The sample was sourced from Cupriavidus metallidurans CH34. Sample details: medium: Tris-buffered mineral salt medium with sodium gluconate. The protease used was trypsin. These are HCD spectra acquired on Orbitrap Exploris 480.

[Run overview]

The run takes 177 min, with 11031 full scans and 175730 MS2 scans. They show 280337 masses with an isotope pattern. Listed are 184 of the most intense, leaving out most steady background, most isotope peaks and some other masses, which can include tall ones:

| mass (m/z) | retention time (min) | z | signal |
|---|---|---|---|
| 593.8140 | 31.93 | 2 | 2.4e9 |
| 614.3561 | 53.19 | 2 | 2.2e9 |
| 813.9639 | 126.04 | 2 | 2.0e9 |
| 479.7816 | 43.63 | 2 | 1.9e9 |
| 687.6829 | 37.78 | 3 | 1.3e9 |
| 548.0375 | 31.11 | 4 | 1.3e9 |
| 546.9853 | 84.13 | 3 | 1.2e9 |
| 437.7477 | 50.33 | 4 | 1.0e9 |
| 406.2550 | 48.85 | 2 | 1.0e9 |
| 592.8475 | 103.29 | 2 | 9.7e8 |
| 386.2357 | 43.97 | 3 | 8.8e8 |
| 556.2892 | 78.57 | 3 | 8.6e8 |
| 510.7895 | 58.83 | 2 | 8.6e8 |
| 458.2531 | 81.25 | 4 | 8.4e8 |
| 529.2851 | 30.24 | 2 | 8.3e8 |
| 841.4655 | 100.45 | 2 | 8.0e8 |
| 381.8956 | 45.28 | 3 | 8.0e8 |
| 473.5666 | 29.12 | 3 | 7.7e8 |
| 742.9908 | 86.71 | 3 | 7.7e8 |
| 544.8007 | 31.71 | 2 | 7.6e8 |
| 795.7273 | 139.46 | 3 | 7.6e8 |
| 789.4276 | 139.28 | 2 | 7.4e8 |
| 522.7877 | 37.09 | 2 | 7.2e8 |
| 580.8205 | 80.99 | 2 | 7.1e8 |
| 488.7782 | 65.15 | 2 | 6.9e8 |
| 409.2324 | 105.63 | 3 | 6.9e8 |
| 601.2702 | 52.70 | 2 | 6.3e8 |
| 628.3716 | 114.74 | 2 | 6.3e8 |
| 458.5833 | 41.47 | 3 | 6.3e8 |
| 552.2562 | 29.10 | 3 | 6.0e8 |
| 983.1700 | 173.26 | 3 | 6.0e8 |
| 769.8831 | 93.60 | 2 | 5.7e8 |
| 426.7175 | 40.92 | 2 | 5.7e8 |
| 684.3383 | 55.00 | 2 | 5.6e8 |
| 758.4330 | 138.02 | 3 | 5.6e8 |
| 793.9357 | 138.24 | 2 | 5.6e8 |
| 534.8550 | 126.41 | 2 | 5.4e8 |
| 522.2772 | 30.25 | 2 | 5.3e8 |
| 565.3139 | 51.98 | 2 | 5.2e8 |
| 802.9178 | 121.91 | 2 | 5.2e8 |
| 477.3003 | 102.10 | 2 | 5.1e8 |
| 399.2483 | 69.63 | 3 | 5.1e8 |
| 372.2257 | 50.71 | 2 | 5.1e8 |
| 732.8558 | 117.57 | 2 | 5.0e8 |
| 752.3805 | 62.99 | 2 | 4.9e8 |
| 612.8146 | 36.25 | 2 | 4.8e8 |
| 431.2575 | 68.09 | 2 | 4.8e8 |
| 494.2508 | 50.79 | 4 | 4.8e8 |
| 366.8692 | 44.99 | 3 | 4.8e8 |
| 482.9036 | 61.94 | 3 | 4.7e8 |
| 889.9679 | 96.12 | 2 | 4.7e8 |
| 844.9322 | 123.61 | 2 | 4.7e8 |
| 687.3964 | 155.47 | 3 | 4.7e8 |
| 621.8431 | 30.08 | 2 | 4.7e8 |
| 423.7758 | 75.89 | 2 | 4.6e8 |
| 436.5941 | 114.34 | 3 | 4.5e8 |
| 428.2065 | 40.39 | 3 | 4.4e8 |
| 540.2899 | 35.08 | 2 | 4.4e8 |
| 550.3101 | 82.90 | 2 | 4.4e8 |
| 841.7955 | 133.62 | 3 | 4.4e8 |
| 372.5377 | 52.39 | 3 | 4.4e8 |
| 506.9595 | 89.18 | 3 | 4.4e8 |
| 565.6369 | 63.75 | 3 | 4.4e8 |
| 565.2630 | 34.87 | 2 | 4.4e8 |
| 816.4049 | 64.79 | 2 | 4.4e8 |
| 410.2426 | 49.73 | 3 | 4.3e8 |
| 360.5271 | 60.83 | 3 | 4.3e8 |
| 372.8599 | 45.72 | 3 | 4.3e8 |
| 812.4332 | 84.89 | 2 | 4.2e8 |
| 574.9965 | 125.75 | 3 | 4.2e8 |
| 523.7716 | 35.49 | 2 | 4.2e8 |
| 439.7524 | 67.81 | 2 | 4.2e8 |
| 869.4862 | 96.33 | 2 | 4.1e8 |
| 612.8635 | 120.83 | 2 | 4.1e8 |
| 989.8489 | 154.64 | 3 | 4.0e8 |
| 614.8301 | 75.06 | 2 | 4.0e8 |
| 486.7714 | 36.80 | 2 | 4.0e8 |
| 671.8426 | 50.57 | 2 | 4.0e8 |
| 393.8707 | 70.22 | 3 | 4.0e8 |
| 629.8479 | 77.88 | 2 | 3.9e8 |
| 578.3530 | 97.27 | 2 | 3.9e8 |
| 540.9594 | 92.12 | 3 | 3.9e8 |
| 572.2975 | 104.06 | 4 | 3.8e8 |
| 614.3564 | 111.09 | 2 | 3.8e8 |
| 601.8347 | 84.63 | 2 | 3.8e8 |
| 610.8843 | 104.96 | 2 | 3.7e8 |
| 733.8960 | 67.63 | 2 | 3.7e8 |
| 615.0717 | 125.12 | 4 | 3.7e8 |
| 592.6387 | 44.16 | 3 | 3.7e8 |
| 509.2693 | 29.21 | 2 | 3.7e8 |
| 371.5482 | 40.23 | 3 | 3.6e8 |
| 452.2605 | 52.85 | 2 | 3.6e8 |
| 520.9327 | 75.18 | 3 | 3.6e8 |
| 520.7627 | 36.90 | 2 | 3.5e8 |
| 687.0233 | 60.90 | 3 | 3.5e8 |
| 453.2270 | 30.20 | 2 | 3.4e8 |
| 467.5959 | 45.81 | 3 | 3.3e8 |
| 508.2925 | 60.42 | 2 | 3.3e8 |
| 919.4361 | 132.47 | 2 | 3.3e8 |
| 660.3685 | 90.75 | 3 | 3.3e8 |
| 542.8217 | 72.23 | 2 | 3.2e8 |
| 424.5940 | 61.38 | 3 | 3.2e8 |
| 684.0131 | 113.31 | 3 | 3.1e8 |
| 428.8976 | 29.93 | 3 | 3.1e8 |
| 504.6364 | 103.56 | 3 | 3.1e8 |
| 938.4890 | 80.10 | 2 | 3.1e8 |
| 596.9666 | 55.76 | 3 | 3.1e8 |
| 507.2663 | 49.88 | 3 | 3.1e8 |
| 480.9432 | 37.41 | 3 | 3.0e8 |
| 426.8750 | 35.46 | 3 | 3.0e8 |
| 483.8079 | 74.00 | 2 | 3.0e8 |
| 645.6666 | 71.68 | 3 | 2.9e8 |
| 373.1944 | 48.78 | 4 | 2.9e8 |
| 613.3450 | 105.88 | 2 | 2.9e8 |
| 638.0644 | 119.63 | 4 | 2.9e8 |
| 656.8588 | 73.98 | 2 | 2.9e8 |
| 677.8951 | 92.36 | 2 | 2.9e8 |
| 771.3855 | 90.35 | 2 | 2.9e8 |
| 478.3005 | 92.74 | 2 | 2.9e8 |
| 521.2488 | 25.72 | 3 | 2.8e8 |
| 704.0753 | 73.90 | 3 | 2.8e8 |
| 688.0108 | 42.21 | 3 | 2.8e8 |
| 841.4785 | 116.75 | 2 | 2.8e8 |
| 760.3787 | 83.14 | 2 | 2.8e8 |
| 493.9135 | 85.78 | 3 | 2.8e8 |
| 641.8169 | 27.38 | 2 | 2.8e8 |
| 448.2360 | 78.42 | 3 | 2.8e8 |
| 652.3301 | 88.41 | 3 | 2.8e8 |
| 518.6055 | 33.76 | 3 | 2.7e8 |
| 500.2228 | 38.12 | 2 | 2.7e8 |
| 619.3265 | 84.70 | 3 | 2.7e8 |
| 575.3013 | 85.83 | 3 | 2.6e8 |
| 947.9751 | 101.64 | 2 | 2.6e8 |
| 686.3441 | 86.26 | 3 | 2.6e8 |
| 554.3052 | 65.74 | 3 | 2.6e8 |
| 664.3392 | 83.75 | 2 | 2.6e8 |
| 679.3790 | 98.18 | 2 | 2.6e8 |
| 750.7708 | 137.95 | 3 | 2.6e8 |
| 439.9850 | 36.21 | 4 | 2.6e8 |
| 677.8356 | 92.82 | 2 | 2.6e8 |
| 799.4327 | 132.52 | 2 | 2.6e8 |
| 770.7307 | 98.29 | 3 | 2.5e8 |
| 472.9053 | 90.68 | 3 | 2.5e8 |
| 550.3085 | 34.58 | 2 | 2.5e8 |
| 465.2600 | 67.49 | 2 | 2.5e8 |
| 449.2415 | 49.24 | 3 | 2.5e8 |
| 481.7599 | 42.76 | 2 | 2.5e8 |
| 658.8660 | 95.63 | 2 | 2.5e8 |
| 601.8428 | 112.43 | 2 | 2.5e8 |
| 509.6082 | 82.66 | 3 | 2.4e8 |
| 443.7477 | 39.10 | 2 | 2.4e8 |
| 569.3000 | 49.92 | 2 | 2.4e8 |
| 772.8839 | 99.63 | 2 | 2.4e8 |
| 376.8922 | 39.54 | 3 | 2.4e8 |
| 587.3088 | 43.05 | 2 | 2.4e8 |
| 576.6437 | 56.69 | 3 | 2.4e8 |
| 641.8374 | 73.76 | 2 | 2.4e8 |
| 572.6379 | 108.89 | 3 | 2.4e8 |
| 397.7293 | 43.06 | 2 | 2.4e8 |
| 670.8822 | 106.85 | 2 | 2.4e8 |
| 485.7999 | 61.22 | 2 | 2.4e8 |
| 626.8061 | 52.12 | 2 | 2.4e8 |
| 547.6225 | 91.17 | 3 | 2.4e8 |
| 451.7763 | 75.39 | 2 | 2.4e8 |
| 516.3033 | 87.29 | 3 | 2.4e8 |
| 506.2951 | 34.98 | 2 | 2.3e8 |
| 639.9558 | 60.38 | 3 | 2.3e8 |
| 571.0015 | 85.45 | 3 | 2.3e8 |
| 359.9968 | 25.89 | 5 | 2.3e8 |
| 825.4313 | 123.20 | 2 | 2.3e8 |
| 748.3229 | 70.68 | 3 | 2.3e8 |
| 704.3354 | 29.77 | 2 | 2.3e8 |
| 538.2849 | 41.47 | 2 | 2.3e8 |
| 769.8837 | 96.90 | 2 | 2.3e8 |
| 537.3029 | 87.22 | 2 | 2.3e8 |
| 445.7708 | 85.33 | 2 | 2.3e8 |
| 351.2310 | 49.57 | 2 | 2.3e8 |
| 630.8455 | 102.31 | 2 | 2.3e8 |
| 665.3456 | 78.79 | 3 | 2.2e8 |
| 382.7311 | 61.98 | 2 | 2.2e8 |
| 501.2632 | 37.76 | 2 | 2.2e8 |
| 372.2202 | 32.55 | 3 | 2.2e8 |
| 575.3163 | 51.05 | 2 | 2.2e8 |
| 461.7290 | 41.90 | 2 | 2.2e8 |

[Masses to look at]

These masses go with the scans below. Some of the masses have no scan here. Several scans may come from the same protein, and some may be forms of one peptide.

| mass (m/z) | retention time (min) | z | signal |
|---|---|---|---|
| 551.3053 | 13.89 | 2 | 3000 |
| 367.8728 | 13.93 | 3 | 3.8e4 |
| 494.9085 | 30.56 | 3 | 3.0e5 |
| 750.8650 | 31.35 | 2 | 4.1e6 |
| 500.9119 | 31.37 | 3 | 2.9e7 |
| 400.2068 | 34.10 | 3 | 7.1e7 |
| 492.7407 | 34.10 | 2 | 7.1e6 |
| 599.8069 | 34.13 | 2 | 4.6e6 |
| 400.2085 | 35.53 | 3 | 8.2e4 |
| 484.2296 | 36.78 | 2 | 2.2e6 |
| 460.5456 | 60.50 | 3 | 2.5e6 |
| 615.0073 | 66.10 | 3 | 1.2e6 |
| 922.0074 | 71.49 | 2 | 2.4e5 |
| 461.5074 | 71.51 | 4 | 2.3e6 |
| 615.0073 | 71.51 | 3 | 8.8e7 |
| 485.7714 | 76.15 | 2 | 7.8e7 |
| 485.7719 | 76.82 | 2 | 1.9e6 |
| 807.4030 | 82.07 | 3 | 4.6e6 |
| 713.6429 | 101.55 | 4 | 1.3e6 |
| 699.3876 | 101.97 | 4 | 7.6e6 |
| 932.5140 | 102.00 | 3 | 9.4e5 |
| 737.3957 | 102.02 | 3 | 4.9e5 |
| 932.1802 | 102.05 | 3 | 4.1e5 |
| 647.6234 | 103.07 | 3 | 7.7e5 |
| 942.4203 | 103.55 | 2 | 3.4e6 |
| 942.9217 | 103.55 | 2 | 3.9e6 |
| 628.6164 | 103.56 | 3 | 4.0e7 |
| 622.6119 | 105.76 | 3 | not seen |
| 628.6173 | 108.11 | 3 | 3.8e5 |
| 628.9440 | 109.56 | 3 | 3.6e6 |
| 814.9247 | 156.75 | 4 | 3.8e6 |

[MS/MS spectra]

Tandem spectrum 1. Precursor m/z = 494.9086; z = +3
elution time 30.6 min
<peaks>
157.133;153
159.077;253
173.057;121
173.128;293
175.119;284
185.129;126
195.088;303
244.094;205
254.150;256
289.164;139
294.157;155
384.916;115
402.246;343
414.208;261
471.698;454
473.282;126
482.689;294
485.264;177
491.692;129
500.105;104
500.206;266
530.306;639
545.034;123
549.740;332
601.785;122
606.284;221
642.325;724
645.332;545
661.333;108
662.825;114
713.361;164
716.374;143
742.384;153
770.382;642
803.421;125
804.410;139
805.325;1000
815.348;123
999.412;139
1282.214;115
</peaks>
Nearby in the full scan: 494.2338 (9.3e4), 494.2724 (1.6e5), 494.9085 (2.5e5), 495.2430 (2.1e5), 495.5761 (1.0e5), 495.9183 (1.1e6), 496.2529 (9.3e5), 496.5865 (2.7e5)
Peak annotations: 175.119 y1+ +R | 805.325 y8+ | 471.698 y9++ +H | 999.412 y10+ +G | 500.206 y10++ | 549.740 y11++ +V | 606.284 y12++ +L | 662.825 y13++ +L | 159.077 b2+ +GT | 491.692 y10-NH3++ | 254.150 b3-H2O+ | 294.157 internal-VGH
Top hit: GTLLVGHGC(+57.02)N(-17.03)GSATR
Chance of being right: 0.70
Other possibilities: another sequence or form (0.30)

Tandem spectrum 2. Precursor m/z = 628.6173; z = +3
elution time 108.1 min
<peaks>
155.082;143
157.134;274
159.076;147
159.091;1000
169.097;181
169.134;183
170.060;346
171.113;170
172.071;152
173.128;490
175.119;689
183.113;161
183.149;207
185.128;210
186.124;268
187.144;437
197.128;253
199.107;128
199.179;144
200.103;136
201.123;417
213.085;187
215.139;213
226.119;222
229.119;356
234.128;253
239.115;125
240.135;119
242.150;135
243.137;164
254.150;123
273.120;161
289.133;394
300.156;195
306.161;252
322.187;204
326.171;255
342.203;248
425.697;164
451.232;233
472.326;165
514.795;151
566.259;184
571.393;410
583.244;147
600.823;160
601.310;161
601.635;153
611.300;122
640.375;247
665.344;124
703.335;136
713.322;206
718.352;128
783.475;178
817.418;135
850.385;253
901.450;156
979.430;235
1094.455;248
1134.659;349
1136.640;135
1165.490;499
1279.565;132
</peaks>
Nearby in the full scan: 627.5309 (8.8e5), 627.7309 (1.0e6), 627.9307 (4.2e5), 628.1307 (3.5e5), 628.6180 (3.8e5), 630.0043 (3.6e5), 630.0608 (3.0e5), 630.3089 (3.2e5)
Peak annotations: 175.119 y1+ +R | 322.187 y2+ +F | 451.232 y3+ +E | 226.119 y3++ | 566.259 y4+ +D | 713.322 y5+ +F | 850.385 y6+ +H | 425.697 y6++ | 979.430 y7+ +E | 1094.455 y8+ +D | 1165.490 y9+ +A | 583.244 y9++ | 306.161 a2+ | 273.120 internal-GNT | 300.156 internal-LAD | 159.091 imm(W)
Top hit: WFGNTLADEHFDEFR
Chance of being right: 0.99
Other possibilities: none close

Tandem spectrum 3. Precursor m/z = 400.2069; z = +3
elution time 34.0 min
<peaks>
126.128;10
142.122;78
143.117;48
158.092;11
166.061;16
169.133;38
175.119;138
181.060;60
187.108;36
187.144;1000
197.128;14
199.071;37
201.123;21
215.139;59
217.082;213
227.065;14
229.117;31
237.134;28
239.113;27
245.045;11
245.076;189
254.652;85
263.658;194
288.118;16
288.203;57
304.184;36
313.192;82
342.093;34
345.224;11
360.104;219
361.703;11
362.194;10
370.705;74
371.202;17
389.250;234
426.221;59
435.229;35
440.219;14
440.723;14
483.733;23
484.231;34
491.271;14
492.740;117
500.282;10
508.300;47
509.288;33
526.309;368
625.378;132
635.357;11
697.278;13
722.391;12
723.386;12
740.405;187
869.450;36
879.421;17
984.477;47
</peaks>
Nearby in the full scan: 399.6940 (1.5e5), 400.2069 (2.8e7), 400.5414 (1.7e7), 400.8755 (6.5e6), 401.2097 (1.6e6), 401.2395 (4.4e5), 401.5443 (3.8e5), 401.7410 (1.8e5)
Peak annotations: 175.119 y1+ +R | 288.203 y2+ +I | 389.250 y3+ +T | 526.309 y4+ +H | 263.658 y4++ | 625.378 y5+ +V | 313.192 y5++ | 740.405 y6+ +D | 370.705 y6++ | 869.450 y7+ +E | 435.229 y7++ | 984.477 y8+ +D | 492.740 y8++ | 215.139 b2+ +TI | 158.092 y1-NH3+ | 508.300 y4-H2O+ | 509.288 y4-NH3+ | 254.652 y4-H2O++ | 304.184 y5-H2O++ | 722.391 y6-H2O+ | 361.703 y6-H2O++ | 362.194 y6-NH3++ | 426.221 y7-H2O++ | 483.733 y8-H2O++ | 484.231 y8-NH3++ | 197.128 b2-H2O+ | 187.144 a2+ | 201.123 internal-ID-CO | 217.082 internal-DE-CO | 227.065 internal-DE-H2O | 229.117 internal-ID | 237.134 internal-VH | 239.113 internal-HT | 245.076 internal-DE | 342.093 internal-DED-H2O | 360.104 internal-DED
Top hit: TIDEDVHTIR
Chance of being right: 0.99
Other possibilities: none close

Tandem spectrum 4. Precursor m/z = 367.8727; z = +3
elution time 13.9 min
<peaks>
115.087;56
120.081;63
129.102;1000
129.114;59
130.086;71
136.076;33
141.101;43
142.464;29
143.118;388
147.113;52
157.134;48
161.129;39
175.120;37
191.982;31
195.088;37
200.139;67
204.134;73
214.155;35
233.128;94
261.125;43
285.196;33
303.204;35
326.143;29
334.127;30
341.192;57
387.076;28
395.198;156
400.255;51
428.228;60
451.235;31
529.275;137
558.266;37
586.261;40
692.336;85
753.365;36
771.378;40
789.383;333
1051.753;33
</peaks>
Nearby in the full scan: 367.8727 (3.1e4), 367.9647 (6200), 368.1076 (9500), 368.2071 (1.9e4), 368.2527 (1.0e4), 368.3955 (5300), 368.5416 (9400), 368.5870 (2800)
Peak annotations: 147.113 y1+ +K | 204.134 y2+ +G | 341.192 y3+ +H | 428.228 y4+ +S | 529.275 y5+ +T | 692.336 y6+ +Y | 789.383 y7+ +P | 395.198 y7++ | 129.102 y1-H2O+ | 130.086 y1-NH3+ | 771.378 y7-H2O+ | 157.134 a2+ | 326.143 internal-TSH | 586.261 internal-PYTSH | 136.076 imm(Y)
Top hit: LAKPYTSHGK
Chance of being right: 0.99
Other possibilities: none close

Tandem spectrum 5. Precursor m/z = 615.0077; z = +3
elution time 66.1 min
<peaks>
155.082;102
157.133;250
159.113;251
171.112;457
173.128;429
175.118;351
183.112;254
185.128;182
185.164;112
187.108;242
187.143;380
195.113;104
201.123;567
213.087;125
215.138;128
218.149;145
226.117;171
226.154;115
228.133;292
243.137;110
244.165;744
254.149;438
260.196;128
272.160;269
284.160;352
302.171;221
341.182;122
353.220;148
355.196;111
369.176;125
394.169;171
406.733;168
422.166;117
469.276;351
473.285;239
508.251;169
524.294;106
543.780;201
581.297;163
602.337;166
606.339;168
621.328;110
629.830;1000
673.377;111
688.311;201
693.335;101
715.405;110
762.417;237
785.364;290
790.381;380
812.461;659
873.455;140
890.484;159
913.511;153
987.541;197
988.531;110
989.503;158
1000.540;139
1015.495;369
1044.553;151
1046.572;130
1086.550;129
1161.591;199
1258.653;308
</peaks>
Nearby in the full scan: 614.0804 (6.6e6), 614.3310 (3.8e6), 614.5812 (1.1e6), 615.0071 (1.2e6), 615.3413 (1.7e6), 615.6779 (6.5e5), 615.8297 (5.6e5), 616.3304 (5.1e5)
Peak annotations: 244.165 y2+ +PK | 469.276 y4+ +PQ | 606.339 y5+ +H | 762.417 y7+ +GV | 890.484 y8+ +Q | 1046.572 y10+ +GV | 1161.591 y11+ +D | 581.297 y11++ | 1258.653 y12+ +P | 629.830 y12++ | 171.112 b2+ +AV | 272.160 b3+ +T | 226.154 y2-H2O+ | 355.196 y3-NH3+ | 873.455 y8-NH3+ | 254.149 b3-H2O+ | 353.220 b4-H2O+ | 284.160 internal-TVT-H2O | 302.171 internal-TVT | 369.176 internal-PDGV
Top hit: AVTVTIPDGVQGVHPQPK
Chance of being right: 0.99
Other possibilities: none close

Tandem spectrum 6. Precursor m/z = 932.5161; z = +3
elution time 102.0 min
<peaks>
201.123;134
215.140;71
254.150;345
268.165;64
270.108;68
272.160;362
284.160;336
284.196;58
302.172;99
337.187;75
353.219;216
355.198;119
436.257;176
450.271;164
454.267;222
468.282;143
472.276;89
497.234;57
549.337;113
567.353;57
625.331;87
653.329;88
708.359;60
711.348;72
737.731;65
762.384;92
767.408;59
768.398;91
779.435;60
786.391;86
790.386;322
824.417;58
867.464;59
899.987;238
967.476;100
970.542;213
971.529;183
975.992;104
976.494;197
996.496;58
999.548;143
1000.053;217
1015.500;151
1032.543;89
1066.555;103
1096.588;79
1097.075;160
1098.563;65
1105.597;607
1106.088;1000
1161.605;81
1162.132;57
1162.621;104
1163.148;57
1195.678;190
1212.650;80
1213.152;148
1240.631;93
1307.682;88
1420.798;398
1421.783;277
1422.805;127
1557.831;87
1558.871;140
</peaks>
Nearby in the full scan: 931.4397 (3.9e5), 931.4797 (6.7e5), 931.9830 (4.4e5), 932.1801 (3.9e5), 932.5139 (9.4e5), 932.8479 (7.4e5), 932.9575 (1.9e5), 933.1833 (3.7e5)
Peak annotations: 970.542 y8+ | 1195.678 y10+ +PK | 1420.798 y12+ +PQ | 1557.831 y13+ +H | 779.435 y13++ | 999.548 y18++ | 1105.597 y20++ +PD | 1162.132 y21++ +I | 1212.650 y22++ +T | 272.160 b3+ +AVT | 472.276 b5+ +VT | 1096.588 y20-H2O++ | 1097.075 y20-NH3++ | 254.150 b3-H2O+ | 353.219 b4-H2O+ | 454.267 b5-H2O+ | 567.353 b6-H2O+ | 270.108 internal-PDG | 284.160 internal-TVT-H2O | 302.172 internal-TVT | 497.234 internal-PDGVQ | 711.348 internal-PGWQLE | 1000.053 y18++ 13C | 1213.152 y22++ 13C
Top hit: AVTVTIPDGVQGVHPQPKPGWQLEIK as its M+1 isotope
Chance of being right: 0.90
Other possibilities: none close

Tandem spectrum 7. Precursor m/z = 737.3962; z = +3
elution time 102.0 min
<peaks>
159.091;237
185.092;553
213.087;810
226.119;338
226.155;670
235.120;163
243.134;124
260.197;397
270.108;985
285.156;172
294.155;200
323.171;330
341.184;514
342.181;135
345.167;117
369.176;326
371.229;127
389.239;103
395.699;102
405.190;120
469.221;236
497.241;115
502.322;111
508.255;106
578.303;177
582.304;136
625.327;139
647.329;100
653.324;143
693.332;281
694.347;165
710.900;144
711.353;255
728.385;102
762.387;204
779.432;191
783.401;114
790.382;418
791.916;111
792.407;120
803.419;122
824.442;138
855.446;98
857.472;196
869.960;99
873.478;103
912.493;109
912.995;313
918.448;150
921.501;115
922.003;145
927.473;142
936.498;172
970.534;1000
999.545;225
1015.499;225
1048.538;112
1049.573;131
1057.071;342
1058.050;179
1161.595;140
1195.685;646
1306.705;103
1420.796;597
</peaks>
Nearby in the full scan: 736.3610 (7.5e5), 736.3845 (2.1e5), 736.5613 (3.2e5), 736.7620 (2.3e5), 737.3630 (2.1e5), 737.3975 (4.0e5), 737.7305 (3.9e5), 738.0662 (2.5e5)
Peak annotations: 260.197 y2+ +IK | 389.239 y3+ +E | 502.322 y4+ +L | 873.478 y7+ +GWQ | 970.534 y8+ +P | 1195.685 y10+ +PK | 1420.796 y12+ +PQ | 710.900 y12++ | 779.432 y13++ +H | 857.472 y15++ +GV | 921.501 y16++ +Q | 999.545 y18++ +GV | 1057.071 y19++ +D | 213.087 b2+ +PD | 270.108 b3+ +G | 369.176 b4+ +V | 497.241 b5+ +Q | 653.324 b7+ +GV | 790.382 b8+ +H | 395.699 b8++ | 1015.499 b10+ +PQ | 508.255 b10++ | 371.229 y3-H2O+ | 1306.705 y11-NH3+ | 912.493 y16-H2O++ | 912.995 y16-NH3++ | 1048.538 y19-NH3++ | 185.092 a2+ | 341.184 a4+ | 625.327 a7+ | 762.387 a8+ | 226.119 internal-PQ | 226.155 internal-PK | 235.120 internal-HP | 243.134 internal-LE | 285.156 internal-GVQ | 294.155 internal-GVH | 323.171 internal-PQP | 469.221 internal-PGWQ | 582.304 internal-PGWQL | 159.091 imm(W) | 922.003 y16++ 13C
Top hit: PDGVQGVHPQPKPGWQLEIK
Chance of being right: 0.99
Other possibilities: none close

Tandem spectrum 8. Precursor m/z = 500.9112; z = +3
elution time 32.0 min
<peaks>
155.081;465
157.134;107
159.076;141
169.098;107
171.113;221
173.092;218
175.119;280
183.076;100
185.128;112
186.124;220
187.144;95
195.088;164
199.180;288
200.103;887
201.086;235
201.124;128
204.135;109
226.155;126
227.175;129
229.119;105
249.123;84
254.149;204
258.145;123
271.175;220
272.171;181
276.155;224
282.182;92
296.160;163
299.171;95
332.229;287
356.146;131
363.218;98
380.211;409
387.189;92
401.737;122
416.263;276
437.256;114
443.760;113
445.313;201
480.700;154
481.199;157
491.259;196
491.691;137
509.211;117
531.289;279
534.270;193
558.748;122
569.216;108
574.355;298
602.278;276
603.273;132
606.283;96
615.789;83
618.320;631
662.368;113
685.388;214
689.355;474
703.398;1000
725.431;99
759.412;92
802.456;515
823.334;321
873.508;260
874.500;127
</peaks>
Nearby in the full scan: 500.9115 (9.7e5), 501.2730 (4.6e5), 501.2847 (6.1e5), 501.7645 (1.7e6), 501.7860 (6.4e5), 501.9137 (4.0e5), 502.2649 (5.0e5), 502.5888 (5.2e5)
Peak annotations: 175.119 y1+ +R | 491.259 y5+ | 606.283 y6+ +N(+0.98) | 823.334 y8+ +GC(+57.02) | 480.700 y9++ +H | 509.211 y10++ +G | 558.748 y11++ +V | 159.076 b2+ +GT | 254.149 b3-H2O+ | 481.199 y9++ 13C
Top hit: GTLLVGHGC(+57.02)N(+0.98)GSATR
Chance of being right: 0.90
Other possibilities: none close

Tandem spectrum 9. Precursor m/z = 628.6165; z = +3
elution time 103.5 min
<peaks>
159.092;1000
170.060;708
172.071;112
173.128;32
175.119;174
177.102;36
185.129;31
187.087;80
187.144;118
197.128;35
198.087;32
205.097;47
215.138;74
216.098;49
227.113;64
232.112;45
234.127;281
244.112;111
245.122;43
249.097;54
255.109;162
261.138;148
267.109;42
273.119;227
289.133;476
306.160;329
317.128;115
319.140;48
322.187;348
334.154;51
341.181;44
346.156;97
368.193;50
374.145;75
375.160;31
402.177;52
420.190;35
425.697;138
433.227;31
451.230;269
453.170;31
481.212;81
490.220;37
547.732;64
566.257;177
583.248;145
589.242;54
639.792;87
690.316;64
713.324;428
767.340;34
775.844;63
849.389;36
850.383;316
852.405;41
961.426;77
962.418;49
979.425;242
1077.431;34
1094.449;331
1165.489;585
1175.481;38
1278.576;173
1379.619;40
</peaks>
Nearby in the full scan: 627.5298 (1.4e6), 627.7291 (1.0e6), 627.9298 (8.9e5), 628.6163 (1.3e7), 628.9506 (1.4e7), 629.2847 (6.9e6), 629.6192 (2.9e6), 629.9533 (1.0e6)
The same precursor as scan 2, but 5 min earlier. The peaks in common include that scan's y4+, y5+, y6+, y6++, y7+, y8+, y9+ and y9++.
Peak annotations: 175.119 y1+ +R | 322.187 y2+ +F | 451.230 y3+ +E | 566.257 y4+ +D | 713.324 y5+ +F | 850.383 y6+ +H | 425.697 y6++ | 979.425 y7+ +E | 490.220 y7++ | 1094.449 y8+ +D | 547.732 y8++ | 1165.489 y9+ +A | 583.248 y9++ | 1278.576 y10+ +L | 639.792 y10++ | 1379.619 y11+ +T | 690.316 y11++ | 775.844 y13++ +GN | 849.389 y14++ +F | 334.154 b2+ +WF | 481.212 y7-H2O++ | 1077.431 y8-NH3+ | 767.340 y13-NH3++ | 589.242 b5-NH3+ | 306.160 a2+ | 172.071 internal-GN | 177.102 internal-FG-CO | 185.129 internal-LA | 187.144 internal-TL-CO | 197.128 internal-TL-H2O | 198.087 internal-NT-H2O | 205.097 internal-FG | 215.138 internal-TL | 216.098 internal-NT | 249.097 internal-EH-H2O | 255.109 internal-GNT-H2O | 267.109 internal-EH | 273.119 internal-GNT | 319.140 internal-FGN | 420.190 internal-FGNT | 453.170 internal-ADEH | 159.092 imm(W)
Top hit: WFGNTLADEHFDEFR
Chance of being right: 0.99
Other possibilities: none close

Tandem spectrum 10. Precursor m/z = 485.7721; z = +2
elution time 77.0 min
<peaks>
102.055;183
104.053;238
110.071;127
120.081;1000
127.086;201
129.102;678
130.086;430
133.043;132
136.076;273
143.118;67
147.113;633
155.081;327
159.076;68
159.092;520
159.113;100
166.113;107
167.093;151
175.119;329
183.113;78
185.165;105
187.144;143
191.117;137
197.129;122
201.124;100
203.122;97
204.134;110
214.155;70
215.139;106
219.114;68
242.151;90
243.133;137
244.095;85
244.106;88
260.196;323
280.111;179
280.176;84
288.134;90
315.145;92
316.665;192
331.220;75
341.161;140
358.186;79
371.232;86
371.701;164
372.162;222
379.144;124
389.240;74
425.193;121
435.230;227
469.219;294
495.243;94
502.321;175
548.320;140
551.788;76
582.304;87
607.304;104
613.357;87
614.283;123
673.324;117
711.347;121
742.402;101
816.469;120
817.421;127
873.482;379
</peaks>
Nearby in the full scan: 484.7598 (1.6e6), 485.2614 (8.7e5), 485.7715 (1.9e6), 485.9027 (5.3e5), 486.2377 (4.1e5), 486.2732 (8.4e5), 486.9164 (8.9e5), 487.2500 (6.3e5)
Against scan 7, the neutral mass is about 1239.64 Da lighter. The peaks in common include scan 7's y2+, y3+, y4+ and y7+.
Peak annotations: 147.113 y1+ +K | 260.196 y2+ +I | 389.240 y3+ +E | 502.321 y4+ +L | 816.469 y6+ +WQ | 873.482 y7+ +G | 155.081 b2+ +PG | 341.161 b3+ +W | 469.219 b4+ +Q | 582.304 b5+ +L | 711.347 b6+ +E | 129.102 y1-H2O+ | 130.086 y1-NH3+ | 371.232 y3-H2O+ | 613.357 y5-NH3+ | 127.086 a2+ | 102.055 imm(E) | 159.092 imm(W)
Top hit: PGWQLEIK
Chance of being right: 0.99
Other possibilities: none close

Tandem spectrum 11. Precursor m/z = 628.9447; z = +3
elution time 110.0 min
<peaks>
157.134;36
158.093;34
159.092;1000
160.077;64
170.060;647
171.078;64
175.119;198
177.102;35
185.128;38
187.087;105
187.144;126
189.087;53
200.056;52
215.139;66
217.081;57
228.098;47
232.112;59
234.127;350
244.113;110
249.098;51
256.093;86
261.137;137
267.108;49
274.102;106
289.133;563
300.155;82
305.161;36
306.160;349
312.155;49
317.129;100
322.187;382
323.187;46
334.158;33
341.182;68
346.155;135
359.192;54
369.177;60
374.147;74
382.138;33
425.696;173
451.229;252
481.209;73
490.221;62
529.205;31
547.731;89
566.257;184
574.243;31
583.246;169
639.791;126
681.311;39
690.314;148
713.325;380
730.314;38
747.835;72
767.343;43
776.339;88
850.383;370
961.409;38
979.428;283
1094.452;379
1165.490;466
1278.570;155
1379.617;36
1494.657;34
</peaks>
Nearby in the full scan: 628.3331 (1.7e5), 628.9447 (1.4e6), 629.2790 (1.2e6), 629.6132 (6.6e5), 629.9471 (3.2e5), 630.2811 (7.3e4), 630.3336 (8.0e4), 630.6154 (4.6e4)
Relative to scan 2, the neutral mass is about 0.98 Da heavier. Shared peaks include that scan's y4+, y5+, y6+, y6++, y7+, y8+, y9+ and y9++.
Peak annotations: 175.119 y1+ +R | 322.187 y2+ +F | 451.229 y3+ +E | 566.257 y4+ +D | 713.325 y5+ +F | 850.383 y6+ +H | 425.696 y6++ | 979.428 y7+ +E | 490.221 y7++ | 1094.452 y8+ +D | 547.731 y8++ | 1165.490 y9+ +A | 583.246 y9++ | 1278.570 y10+ +L | 639.791 y10++ | 1379.617 y11+ +T | 690.314 y11++ | 1494.657 y12+ +N(+0.98) | 747.835 y12++ | 776.339 y13++ +G | 334.158 b2+ +WF | 158.093 y1-NH3+ | 305.161 y2-NH3+ | 961.409 y7-H2O+ | 481.209 y7-H2O++ | 574.243 y9-H2O++ | 681.311 y11-H2O++ | 306.160 a2+ | 157.134 internal-LA-CO | 185.128 internal-LA | 187.144 internal-TL-CO | 189.087 internal-N(+0.98)T-CO | 215.139 internal-TL | 217.081 internal-N(+0.98)T | 249.098 internal-EH-H2O | 256.093 internal-GN(+0.98)T-H2O | 267.108 internal-EH | 274.102 internal-GN(+0.98)T | 300.155 internal-LAD | 382.138 internal-DEH | 529.205 internal-DEHF | 159.092 imm(W)
Top hit: WFGN(+0.98)TLADEHFDEFR
Chance of being right: 0.99
Other possibilities: none close

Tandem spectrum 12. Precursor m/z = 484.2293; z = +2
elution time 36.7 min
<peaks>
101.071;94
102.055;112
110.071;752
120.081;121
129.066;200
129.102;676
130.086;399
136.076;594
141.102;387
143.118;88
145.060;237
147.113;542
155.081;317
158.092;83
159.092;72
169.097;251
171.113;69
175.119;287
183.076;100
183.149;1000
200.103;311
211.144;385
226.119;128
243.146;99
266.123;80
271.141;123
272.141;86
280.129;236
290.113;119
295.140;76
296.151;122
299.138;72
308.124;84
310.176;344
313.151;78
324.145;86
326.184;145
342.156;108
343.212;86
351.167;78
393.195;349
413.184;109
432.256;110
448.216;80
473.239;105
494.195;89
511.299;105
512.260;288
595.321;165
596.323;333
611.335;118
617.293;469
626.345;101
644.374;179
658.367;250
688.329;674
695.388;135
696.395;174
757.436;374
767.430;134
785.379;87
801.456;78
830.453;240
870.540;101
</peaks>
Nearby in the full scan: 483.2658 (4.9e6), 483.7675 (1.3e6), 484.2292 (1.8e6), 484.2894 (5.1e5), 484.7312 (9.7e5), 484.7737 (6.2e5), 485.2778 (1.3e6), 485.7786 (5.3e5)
Peak annotations: 147.113 y1+ +K | 310.176 y2+ +Y | 473.239 y3+ +Y | 617.293 y5+ +GS | 688.329 y6+ +A | 785.379 y7+ +P | 393.195 y7++ | 183.076 b2+ +(-17.03)-QA | 280.129 b3+ +P | 351.167 b4+ +A | 129.102 y1-H2O+ | 130.086 y1-NH3+ | 155.081 a2+ | 226.119 internal-PAG | 290.113 internal-GSY-H2O | 308.124 internal-GSY | 313.151 internal-PAGS | 101.071 imm(Q) | 136.076 imm(Y)
Top hit: (-17.03)-QAPAGSYYK
Chance of being right: 0.99
Other possibilities: none close

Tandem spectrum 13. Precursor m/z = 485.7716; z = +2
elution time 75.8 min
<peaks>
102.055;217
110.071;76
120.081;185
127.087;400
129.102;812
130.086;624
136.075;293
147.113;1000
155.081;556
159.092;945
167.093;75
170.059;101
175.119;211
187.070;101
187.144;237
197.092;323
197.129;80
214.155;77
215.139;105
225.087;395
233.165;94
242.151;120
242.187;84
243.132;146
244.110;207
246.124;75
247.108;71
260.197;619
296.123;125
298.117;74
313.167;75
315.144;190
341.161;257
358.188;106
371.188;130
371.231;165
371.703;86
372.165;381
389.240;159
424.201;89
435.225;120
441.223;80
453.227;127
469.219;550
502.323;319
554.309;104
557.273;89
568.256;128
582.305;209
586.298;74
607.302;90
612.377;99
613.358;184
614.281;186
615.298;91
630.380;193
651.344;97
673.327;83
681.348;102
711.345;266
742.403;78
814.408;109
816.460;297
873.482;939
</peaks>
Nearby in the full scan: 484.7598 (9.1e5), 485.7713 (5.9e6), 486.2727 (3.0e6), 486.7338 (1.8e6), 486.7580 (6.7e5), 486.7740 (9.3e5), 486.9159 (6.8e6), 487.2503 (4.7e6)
The same precursor as scan 10. Shared peaks include that scan's b5+, b6+, y1+, y2+, y3+, y4+, y6+ and y7+.
Peak annotations: 147.113 y1+ +K | 260.197 y2+ +I | 389.240 y3+ +E | 502.323 y4+ +L | 630.380 y5+ +Q | 816.460 y6+ +W | 873.482 y7+ +G | 155.081 b2+ +PG | 341.161 b3+ +W | 469.219 b4+ +Q | 582.305 b5+ +L | 711.345 b6+ +E | 129.102 y1-H2O+ | 130.086 y1-NH3+ | 242.187 y2-H2O+ | 371.231 y3-H2O+ | 612.377 y5-H2O+ | 613.358 y5-NH3+ | 127.087 a2+ | 313.167 a3+ | 441.223 a4+ | 554.309 a5+ | 214.155 internal-QL-CO | 215.139 internal-LE-CO | 242.151 internal-QL | 243.132 internal-LE | 244.110 internal-GW | 315.144 internal-WQ | 372.165 internal-GWQ | 557.273 internal-WQLE | 102.055 imm(E) | 159.092 imm(W)
Top hit: PGWQLEIK
Chance of being right: 0.99
Other possibilities: none close

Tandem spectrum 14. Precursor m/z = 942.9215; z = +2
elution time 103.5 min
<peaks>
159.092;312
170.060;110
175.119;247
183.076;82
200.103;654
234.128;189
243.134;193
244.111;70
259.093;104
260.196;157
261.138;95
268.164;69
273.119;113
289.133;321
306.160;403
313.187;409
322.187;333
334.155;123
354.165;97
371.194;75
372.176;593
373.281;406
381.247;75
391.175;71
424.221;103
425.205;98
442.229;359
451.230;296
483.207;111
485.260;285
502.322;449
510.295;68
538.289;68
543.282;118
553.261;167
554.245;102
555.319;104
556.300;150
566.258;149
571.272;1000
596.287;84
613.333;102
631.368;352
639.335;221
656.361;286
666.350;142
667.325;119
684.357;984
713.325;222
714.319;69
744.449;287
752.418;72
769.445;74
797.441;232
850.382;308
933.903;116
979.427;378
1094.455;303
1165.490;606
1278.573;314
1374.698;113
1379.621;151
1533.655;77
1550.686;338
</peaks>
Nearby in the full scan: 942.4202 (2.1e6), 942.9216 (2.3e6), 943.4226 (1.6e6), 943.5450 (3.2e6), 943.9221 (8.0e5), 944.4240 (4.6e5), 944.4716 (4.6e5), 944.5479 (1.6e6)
Peak annotations: 175.119 y1+ +R | 322.187 y2+ +F | 451.230 y3+ +E | 566.258 y4+ +D | 713.325 y5+ +F | 850.382 y6+ +H | 979.427 y7+ +E | 1094.455 y8+ +D | 1165.490 y9+ +A | 1278.573 y10+ +L | 1379.621 y11+ +T | 1550.686 y13+ +GN | 334.155 b2+ +WF | 391.175 b3+ +G | 1533.655 y13-NH3+ | 306.160 a2+ | 933.903 precursor-NH3++ | 273.119 internal-GNT | 159.092 imm(W)
Top hit: WFGNTLADEHFDEFR as its M+1 isotope
Chance of being right: 0.99
Other possibilities: none close

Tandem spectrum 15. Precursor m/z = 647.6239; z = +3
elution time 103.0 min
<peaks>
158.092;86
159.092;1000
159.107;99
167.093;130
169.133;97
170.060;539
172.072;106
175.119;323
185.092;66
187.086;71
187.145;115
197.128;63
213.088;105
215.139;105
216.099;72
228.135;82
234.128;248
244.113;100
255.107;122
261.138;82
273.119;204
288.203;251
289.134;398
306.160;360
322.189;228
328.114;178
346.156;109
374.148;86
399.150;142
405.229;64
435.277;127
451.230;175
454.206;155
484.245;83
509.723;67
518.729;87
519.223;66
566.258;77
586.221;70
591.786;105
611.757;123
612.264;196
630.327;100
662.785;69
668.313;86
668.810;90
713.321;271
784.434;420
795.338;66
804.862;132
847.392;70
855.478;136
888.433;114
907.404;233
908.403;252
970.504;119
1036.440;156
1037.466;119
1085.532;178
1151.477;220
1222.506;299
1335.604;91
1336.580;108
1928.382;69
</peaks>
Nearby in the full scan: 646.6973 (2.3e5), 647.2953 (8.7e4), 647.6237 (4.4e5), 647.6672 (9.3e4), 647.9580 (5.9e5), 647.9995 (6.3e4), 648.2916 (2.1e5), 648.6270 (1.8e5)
Compared with scan 2, this peptide measures about 57.02 Da heavier. The peaks in common include scan 2's y1+, y2+, y3+, y4+ and y5+. Shifted by that mass, divided by the ion's charge: scan 2's y6+ to 907.404, y6++ to 454.206, y7+ to 1036.440, y8+ to 1151.477, y9+ to 1222.506.
Peak annotations: 175.119 y1+ +R | 322.189 y2+ +F | 451.230 y3+ +E | 566.258 y4+ +D | 713.321 y5+ +F | 907.404 y6+ +H(+57.02) | 454.206 y6++ | 1036.440 y7+ +E | 518.729 y7++ | 1151.477 y8+ +D | 1222.506 y9+ +A | 611.757 y9++ | 1335.604 y10+ +L | 668.313 y10++ | 158.092 y1-NH3+ | 509.723 y7-H2O++ | 795.338 y13-H2O++ | 306.160 a2+ | 255.107 internal-GNT-H2O | 273.119 internal-GNT | 159.092 imm(W) | 668.810 y10++ 13C | 908.403 y6+ 13C
Top hit: WFGNTLADEH(+57.02)FDEFR
Chance of being right: 0.90
Other possibilities: none close

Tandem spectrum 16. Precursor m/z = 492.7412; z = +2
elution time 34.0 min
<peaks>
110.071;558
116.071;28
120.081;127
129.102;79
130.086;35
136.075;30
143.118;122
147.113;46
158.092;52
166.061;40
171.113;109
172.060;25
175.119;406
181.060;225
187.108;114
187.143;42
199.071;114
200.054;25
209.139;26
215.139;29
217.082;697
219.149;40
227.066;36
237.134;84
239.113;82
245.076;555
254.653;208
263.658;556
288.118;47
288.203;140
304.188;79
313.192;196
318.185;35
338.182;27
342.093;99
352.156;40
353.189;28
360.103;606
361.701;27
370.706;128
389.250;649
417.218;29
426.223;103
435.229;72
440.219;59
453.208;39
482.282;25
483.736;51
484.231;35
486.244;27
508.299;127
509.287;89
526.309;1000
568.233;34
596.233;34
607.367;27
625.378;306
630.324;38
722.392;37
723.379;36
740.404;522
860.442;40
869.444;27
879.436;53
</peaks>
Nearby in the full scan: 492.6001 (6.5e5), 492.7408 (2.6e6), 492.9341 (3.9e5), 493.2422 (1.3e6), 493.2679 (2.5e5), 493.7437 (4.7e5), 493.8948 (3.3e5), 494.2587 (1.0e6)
Relative to scan 3, this peptide measures about 214.13 Da lighter. The two peak together, so the shorter may have broken off the longer in the ion source. The peaks in common include that scan's y4+, y4++, y5+, y5++, y6+, y6++, y7+ and y7++.
Peak annotations: 175.119 y1+ +R | 288.203 y2+ +I | 389.250 y3+ +T | 526.309 y4+ +H | 263.658 y4++ | 625.378 y5+ +V | 313.192 y5++ | 740.404 y6+ +D | 370.706 y6++ | 869.444 y7+ +E | 435.229 y7++ | 245.076 b2+ +DE | 360.103 b3+ +D | 596.233 b5+ +VH | 158.092 y1-NH3+ | 508.299 y4-H2O+ | 509.287 y4-NH3+ | 254.653 y4-H2O++ | 607.367 y5-H2O+ | 304.188 y5-H2O++ | 722.392 y6-H2O+ | 723.379 y6-NH3+ | 361.701 y6-H2O++ | 426.223 y7-H2O++ | 227.066 b2-H2O+ | 342.093 b3-H2O+ | 217.082 a2+ | 568.233 a5+ | 483.736 precursor-H2O++ | 484.231 precursor-NH3++ | 187.143 internal-TI-CO | 209.139 internal-VH-CO | 215.139 internal-TI | 237.134 internal-VH | 239.113 internal-HT | 338.182 internal-VHT | 453.208 internal-DVHT | 110.071 imm(H)
Top hit: DEDVHTIR
Chance of being right: 0.99
Other possibilities: none close

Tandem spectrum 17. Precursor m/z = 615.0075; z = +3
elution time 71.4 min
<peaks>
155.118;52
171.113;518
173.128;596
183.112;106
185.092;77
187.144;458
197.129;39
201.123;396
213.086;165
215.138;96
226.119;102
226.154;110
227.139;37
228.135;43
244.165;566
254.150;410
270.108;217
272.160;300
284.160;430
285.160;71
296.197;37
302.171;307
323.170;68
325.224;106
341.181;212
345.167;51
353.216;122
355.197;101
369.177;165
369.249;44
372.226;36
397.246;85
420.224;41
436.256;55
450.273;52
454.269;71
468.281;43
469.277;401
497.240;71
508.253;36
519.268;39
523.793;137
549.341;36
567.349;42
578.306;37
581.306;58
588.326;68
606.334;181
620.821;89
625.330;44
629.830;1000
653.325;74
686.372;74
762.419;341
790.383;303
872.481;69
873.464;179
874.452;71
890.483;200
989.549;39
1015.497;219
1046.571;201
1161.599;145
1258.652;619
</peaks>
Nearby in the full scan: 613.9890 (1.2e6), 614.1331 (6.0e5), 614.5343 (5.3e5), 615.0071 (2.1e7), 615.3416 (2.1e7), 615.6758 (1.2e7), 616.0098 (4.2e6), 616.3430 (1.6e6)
Same precursor as scan 5, but 5 min later. Shared peaks include that scan's y5+, y7+, y8+, y10+, y11+, y11++, y12+ and y12++.
Peak annotations: 244.165 y2+ +PK | 372.226 y3+ +Q | 469.277 y4+ +P | 606.334 y5+ +H | 762.419 y7+ +GV | 890.483 y8+ +Q | 989.549 y9+ +V | 1046.571 y10+ +G | 523.793 y10++ | 1161.599 y11+ +D | 581.306 y11++ | 1258.652 y12+ +P | 629.830 y12++ | 686.372 y13++ +I | 171.113 b2+ +AV | 272.160 b3+ +T | 226.154 y2-H2O+ | 227.139 y2-NH3+ | 355.197 y3-NH3+ | 873.464 y8-NH3+ | 620.821 y12-H2O++ | 254.150 b3-H2O+ | 353.216 b4-H2O+ | 454.269 b5-H2O+ | 567.349 b6-H2O+ | 173.128 internal-VT-CO | 183.112 internal-VT-H2O | 185.092 internal-PD-CO | 187.144 internal-TI-CO | 197.129 internal-TI-H2O | 201.123 internal-VT | 213.086 internal-PD | 215.138 internal-TI | 226.119 internal-PQ | 228.135 internal-VQ | 270.108 internal-PDG | 284.160 internal-TVT-H2O | 302.171 internal-TVT | 323.170 internal-PQP | 369.177 internal-PDGV
Top hit: AVTVTIPDGVQGVHPQPK
Chance of being right: 0.99
Other possibilities: none close

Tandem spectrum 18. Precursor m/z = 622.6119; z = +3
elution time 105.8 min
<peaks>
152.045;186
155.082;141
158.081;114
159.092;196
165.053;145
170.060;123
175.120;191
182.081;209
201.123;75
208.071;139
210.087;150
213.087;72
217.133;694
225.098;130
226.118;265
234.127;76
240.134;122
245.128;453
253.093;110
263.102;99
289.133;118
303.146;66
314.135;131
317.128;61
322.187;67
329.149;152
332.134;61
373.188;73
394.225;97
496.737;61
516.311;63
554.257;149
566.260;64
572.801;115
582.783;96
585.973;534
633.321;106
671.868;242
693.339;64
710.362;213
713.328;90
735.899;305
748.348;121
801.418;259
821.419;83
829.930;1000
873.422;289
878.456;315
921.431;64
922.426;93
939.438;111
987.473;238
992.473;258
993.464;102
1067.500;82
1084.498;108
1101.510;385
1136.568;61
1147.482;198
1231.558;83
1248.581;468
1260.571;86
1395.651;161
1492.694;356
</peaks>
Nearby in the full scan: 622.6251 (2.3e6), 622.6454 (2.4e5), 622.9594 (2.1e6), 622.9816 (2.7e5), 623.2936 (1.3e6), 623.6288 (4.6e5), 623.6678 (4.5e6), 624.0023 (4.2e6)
Peak annotations: 175.120 y1+ +R | 322.187 y2+ +F | 226.118 y3++ +E | 566.260 y4+ +D | 713.328 y5+ +F | 1147.482 y9+ | 1260.571 y10+ +L | 159.092 imm(W)
Top hit: WFGNTLAD(-18.01)EHFDEFR
Chance of being right: 0.25
Other possibilities: WFGNTLADE(-18.01)HFDEFR (0.15); another sequence or form (0.60)

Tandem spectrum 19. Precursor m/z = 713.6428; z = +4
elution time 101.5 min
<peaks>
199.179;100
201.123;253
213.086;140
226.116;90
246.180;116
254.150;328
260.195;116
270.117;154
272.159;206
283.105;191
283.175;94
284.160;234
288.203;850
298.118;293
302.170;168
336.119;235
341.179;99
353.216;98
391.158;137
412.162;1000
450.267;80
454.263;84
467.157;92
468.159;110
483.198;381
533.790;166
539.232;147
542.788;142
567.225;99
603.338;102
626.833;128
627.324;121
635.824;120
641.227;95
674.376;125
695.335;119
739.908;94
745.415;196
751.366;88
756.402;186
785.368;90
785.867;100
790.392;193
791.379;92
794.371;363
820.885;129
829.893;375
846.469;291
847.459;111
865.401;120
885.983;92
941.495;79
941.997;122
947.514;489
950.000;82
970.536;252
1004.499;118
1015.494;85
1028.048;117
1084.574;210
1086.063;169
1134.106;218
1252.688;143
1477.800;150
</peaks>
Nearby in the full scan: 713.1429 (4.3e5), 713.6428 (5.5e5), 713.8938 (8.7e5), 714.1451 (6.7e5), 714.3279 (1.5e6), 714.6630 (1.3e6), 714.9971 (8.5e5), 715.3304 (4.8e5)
Peak annotations: 260.195 y2+ +IK | 970.536 y8+ | 1252.688 y10+ +PK(+57.02) | 1477.800 y12+ +PQ | 885.983 y15++ +GVH | 950.000 y16++ +Q | 1028.048 y18++ +GV | 1134.106 y20++ +PD | 756.402 y20+++ | 272.159 b3+ +AVT | 941.495 b18++ | 254.150 b3-H2O+ | 353.216 b4-H2O+ | 454.263 b5-H2O+ | 941.997 b18++ 13C
Top hit: AVTVTIPDGVQGVHPQPK(+57.02)PGWQLEIK
Chance of being right: 0.40
Other possibilities: another sequence or form (0.60)

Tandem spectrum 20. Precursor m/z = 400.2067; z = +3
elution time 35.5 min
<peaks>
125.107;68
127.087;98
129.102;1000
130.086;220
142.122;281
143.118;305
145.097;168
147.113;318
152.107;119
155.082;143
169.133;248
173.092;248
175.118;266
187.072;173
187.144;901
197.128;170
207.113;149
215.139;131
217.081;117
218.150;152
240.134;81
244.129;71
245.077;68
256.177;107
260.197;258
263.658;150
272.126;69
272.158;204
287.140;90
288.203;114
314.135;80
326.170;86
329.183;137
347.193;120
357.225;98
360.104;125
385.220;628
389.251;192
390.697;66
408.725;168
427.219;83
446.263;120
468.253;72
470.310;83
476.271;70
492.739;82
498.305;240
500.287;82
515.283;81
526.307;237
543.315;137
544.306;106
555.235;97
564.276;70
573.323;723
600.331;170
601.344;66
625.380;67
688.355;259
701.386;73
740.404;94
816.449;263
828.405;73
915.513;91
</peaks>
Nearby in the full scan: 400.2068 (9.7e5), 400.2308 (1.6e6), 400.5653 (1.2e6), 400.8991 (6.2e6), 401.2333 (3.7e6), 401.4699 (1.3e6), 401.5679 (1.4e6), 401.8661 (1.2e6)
Same precursor as scan 3. Shared peaks include that scan's y1+, y2+, y3+, y4+, y4++, y5+, y6+ and y8++.
Peak annotations: 175.118 y1+ +R | 288.203 y2+ +I | 389.251 y3+ +T | 526.307 y4+ +H | 263.658 y4++ | 625.380 y5+ +V | 740.404 y6+ +D | 492.739 y8++ +DE | 215.139 b2+ +TI | 197.128 b2-H2O+ | 187.144 a2+ | 360.104 internal-DED
Top hit: TIDEDVHTIR
Chance of being right: 0.99
Other possibilities: none close
Probable co-eluting peptide: LTAVKDPSELK (3+, m/z 400.90): 147.113 y1+ | 260.197 y2+ | 476.271 y4+ | 573.323 y5+ | 688.355 y6+ | 816.449 y7+ | 915.513 y8+

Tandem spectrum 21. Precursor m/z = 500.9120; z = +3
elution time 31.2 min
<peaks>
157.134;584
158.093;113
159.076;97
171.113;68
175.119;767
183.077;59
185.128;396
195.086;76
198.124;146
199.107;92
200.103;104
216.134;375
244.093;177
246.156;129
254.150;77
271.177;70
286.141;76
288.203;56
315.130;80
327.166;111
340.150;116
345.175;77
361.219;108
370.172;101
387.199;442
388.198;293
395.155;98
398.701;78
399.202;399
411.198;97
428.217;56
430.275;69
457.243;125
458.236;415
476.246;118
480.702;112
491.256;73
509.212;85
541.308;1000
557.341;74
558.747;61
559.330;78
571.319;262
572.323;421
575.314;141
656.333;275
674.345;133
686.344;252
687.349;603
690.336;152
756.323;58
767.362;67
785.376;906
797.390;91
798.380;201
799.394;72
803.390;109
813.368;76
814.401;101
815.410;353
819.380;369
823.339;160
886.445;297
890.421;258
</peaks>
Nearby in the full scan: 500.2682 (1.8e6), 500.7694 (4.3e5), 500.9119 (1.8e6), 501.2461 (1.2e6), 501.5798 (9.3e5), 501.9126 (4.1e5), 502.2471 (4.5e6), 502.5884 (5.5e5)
The same precursor as scan 8. The peaks in common include that scan's b2+, y1+, y5+, y8+, y9++, y10++ and y11++.
Peak annotations: 175.119 y1+ +R | 491.256 y5+ | 823.339 y8+ +GC(+57.02)N(+0.98) | 480.702 y9++ +H | 509.212 y10++ +G | 558.747 y11++ +V | 159.076 b2+ +GT | 158.093 y1-NH3+ | 254.150 b3-H2O+
Top hit: GTLLVGHGC(+57.02)N(+0.98)GSATR
Chance of being right: 0.85
Other possibilities: another sequence or form (0.15)

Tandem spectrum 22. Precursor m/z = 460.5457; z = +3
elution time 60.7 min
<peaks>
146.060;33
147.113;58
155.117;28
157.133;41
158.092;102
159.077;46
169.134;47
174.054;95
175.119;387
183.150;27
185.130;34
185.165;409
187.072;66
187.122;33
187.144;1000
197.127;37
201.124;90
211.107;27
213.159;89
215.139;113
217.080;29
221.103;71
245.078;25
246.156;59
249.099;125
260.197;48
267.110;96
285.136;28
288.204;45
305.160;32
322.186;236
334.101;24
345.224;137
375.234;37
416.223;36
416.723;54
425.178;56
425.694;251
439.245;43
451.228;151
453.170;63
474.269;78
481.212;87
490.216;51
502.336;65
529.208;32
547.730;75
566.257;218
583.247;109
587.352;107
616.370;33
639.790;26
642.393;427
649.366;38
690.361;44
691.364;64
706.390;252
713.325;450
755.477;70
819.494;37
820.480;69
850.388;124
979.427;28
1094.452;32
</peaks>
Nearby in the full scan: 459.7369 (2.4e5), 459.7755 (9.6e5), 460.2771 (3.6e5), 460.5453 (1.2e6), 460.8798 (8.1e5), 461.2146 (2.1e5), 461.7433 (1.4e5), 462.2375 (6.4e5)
Against scan 9, the neutral mass is about 504.21 Da lighter. The peaks in common include that scan's y6+, y6++, y7+, y7++, y8+, y8++, y9++ and y10++.
Peak annotations: 175.119 y1+ +R | 322.186 y2+ +F | 451.228 y3+ +E | 566.257 y4+ +D | 713.325 y5+ +F | 850.388 y6+ +H | 425.694 y6++ | 979.427 y7+ +E | 490.216 y7++ | 1094.452 y8+ +D | 547.730 y8++ | 583.247 y9++ +A | 639.790 y10++ +L | 215.139 b2+ +TL | 158.092 y1-NH3+ | 305.160 y2-NH3+ | 481.212 y7-H2O++ | 197.127 b2-H2O+ | 187.144 a2+ | 159.077 internal-AD-CO | 187.072 internal-AD | 217.080 internal-DE-CO | 245.078 internal-DE | 249.099 internal-EH-H2O | 267.110 internal-EH | 285.136 internal-HF | 453.170 internal-ADEH
Top hit: TLADEHFDEFR
Chance of being right: 0.99
Other possibilities: none close

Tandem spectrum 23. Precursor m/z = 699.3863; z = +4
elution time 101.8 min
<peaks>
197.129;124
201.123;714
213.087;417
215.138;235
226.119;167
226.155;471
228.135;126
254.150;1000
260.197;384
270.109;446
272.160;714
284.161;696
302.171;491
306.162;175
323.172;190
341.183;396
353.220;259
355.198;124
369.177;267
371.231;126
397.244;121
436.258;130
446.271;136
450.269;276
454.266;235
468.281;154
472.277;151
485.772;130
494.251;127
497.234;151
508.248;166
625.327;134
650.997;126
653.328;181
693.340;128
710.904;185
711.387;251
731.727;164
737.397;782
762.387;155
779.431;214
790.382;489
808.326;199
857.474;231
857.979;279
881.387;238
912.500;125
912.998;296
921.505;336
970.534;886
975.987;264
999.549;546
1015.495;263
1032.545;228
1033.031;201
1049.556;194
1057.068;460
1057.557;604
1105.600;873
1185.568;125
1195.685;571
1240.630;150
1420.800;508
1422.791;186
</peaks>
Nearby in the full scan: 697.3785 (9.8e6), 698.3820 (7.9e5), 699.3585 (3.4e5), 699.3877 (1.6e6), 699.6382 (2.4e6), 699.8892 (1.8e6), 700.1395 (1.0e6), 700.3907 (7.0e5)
Against scan 7, the neutral mass is about 584.35 Da heavier. Recurring here: scan 7's y10+, y12+, y12++, y13++, y15++, y16++, y18++ and y19++.
Peak annotations: 260.197 y2+ +IK | 970.534 y8+ | 485.772 y8++ | 1195.685 y10+ +PK | 1420.800 y12+ +PQ | 710.904 y12++ | 779.431 y13++ +H | 857.474 y15++ +GV | 921.505 y16++ +Q | 999.549 y18++ +GV | 1057.068 y19++ +D | 1105.600 y20++ +P | 737.397 y20+++ | 272.160 b3+ +AVT | 371.231 b4+ +V | 472.277 b5+ +T | 912.998 b18++ | 912.500 y16-H2O++ | 254.150 b3-H2O+ | 353.220 b4-H2O+ | 454.266 b5-H2O+ | 197.129 internal-TI-H2O | 201.123 internal-VT | 213.087 internal-PD | 215.138 internal-TI | 226.119 internal-PQ | 226.155 internal-PK | 228.135 internal-VQ | 270.109 internal-PDG | 284.161 internal-TVT-H2O | 302.171 internal-TVT | 323.172 internal-PQP | 369.177 internal-PDGV | 497.234 internal-PDGVQ | 857.979 y15++ 13C
Top hit: AVTVTIPDGVQGVHPQPKPGWQLEIK
Chance of being right: 0.99
Other possibilities: none close

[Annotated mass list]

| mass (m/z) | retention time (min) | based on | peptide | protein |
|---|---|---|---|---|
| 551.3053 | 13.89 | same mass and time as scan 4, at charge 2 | LAKPYTSHGK | YncI copper-binding domain-containing protein (Q1LS57) |
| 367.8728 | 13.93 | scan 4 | LAKPYTSHGK | YncI copper-binding domain-containing protein (Q1LS57) |
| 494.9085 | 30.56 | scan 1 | GTLLVGHGC(+57.02)N(-17.03)GSATR (uncertain) | YncI copper-binding domain-containing protein (Q1LS57), if the peptide is right |
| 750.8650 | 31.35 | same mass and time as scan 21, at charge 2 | GTLLVGHGC(+57.02)N(+0.98)GSATR | YncI copper-binding domain-containing protein (Q1LS57) |
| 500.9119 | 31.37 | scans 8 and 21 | GTLLVGHGC(+57.02)N(+0.98)GSATR | YncI copper-binding domain-containing protein (Q1LS57) |
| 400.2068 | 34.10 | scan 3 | TIDEDVHTIR | YncI copper-binding domain-containing protein (Q1LS57) |
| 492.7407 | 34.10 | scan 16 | DEDVHTIR | YncI copper-binding domain-containing protein (Q1LS57) |
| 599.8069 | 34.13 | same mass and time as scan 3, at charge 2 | TIDEDVHTIR | YncI copper-binding domain-containing protein (Q1LS57) |
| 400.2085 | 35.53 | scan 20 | TIDEDVHTIR | YncI copper-binding domain-containing protein (Q1LS57) |
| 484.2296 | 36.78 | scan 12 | (-17.03)-QAPAGSYYK | YncI copper-binding domain-containing protein (Q1LS57) |
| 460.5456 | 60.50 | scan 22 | TLADEHFDEFR | YncI copper-binding domain-containing protein (Q1LS57) |
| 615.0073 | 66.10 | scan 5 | AVTVTIPDGVQGVHPQPK | YncI copper-binding domain-containing protein (Q1LS57) |
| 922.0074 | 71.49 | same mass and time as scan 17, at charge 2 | AVTVTIPDGVQGVHPQPK | YncI copper-binding domain-containing protein (Q1LS57) |
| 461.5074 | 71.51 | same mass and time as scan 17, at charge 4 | AVTVTIPDGVQGVHPQPK | YncI copper-binding domain-containing protein (Q1LS57) |
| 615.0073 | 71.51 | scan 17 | AVTVTIPDGVQGVHPQPK | YncI copper-binding domain-containing protein (Q1LS57) |
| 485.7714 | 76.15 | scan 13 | PGWQLEIK | YncI copper-binding domain-containing protein (Q1LS57) |
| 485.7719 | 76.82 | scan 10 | PGWQLEIK | YncI copper-binding domain-containing protein (Q1LS57) |
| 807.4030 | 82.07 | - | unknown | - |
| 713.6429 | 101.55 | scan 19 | AVTVTIPDGVQGVHPQPK(+57.02)PGWQLEIK (only a guess) | YncI copper-binding domain-containing protein (Q1LS57), if the peptide is right |
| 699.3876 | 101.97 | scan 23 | AVTVTIPDGVQGVHPQPKPGWQLEIK | YncI copper-binding domain-containing protein (Q1LS57) |
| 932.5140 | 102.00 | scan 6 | AVTVTIPDGVQGVHPQPKPGWQLEIK as its M+1 isotope | YncI copper-binding domain-containing protein (Q1LS57) |
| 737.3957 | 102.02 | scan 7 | PDGVQGVHPQPKPGWQLEIK | YncI copper-binding domain-containing protein (Q1LS57) |
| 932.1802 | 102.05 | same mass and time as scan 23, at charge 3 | AVTVTIPDGVQGVHPQPKPGWQLEIK | YncI copper-binding domain-containing protein (Q1LS57) |
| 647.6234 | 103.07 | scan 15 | WFGNTLADEH(+57.02)FDEFR | YncI copper-binding domain-containing protein (Q1LS57) |
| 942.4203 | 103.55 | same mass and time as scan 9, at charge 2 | WFGNTLADEHFDEFR | YncI copper-binding domain-containing protein (Q1LS57) |
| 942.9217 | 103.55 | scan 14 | WFGNTLADEHFDEFR as its M+1 isotope | YncI copper-binding domain-containing protein (Q1LS57) |
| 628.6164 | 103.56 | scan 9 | WFGNTLADEHFDEFR | YncI copper-binding domain-containing protein (Q1LS57) |
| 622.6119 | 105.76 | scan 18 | WFGNTLAD(-18.01)EHFDEFR (only a guess) | YncI copper-binding domain-containing protein (Q1LS57), if the peptide is right |
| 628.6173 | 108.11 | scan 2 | WFGNTLADEHFDEFR | YncI copper-binding domain-containing protein (Q1LS57) |
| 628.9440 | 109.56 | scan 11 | WFGN(+0.98)TLADEHFDEFR | YncI copper-binding domain-containing protein (Q1LS57) |
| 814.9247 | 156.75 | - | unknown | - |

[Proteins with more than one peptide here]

- Scans 2, 3, 4, 5, 6, 7, 8, 9, 10, 11, 12, 13, 14, 15, 16, 17, 20, 21, 22 and 23: 11 peptides of YncI copper-binding domain-containing protein (Rmet_0133, Q1LS57). These scans cover residues 28-77 and 81-115 of its 175 residues. Scans 1, 18 and 19 may belong here too.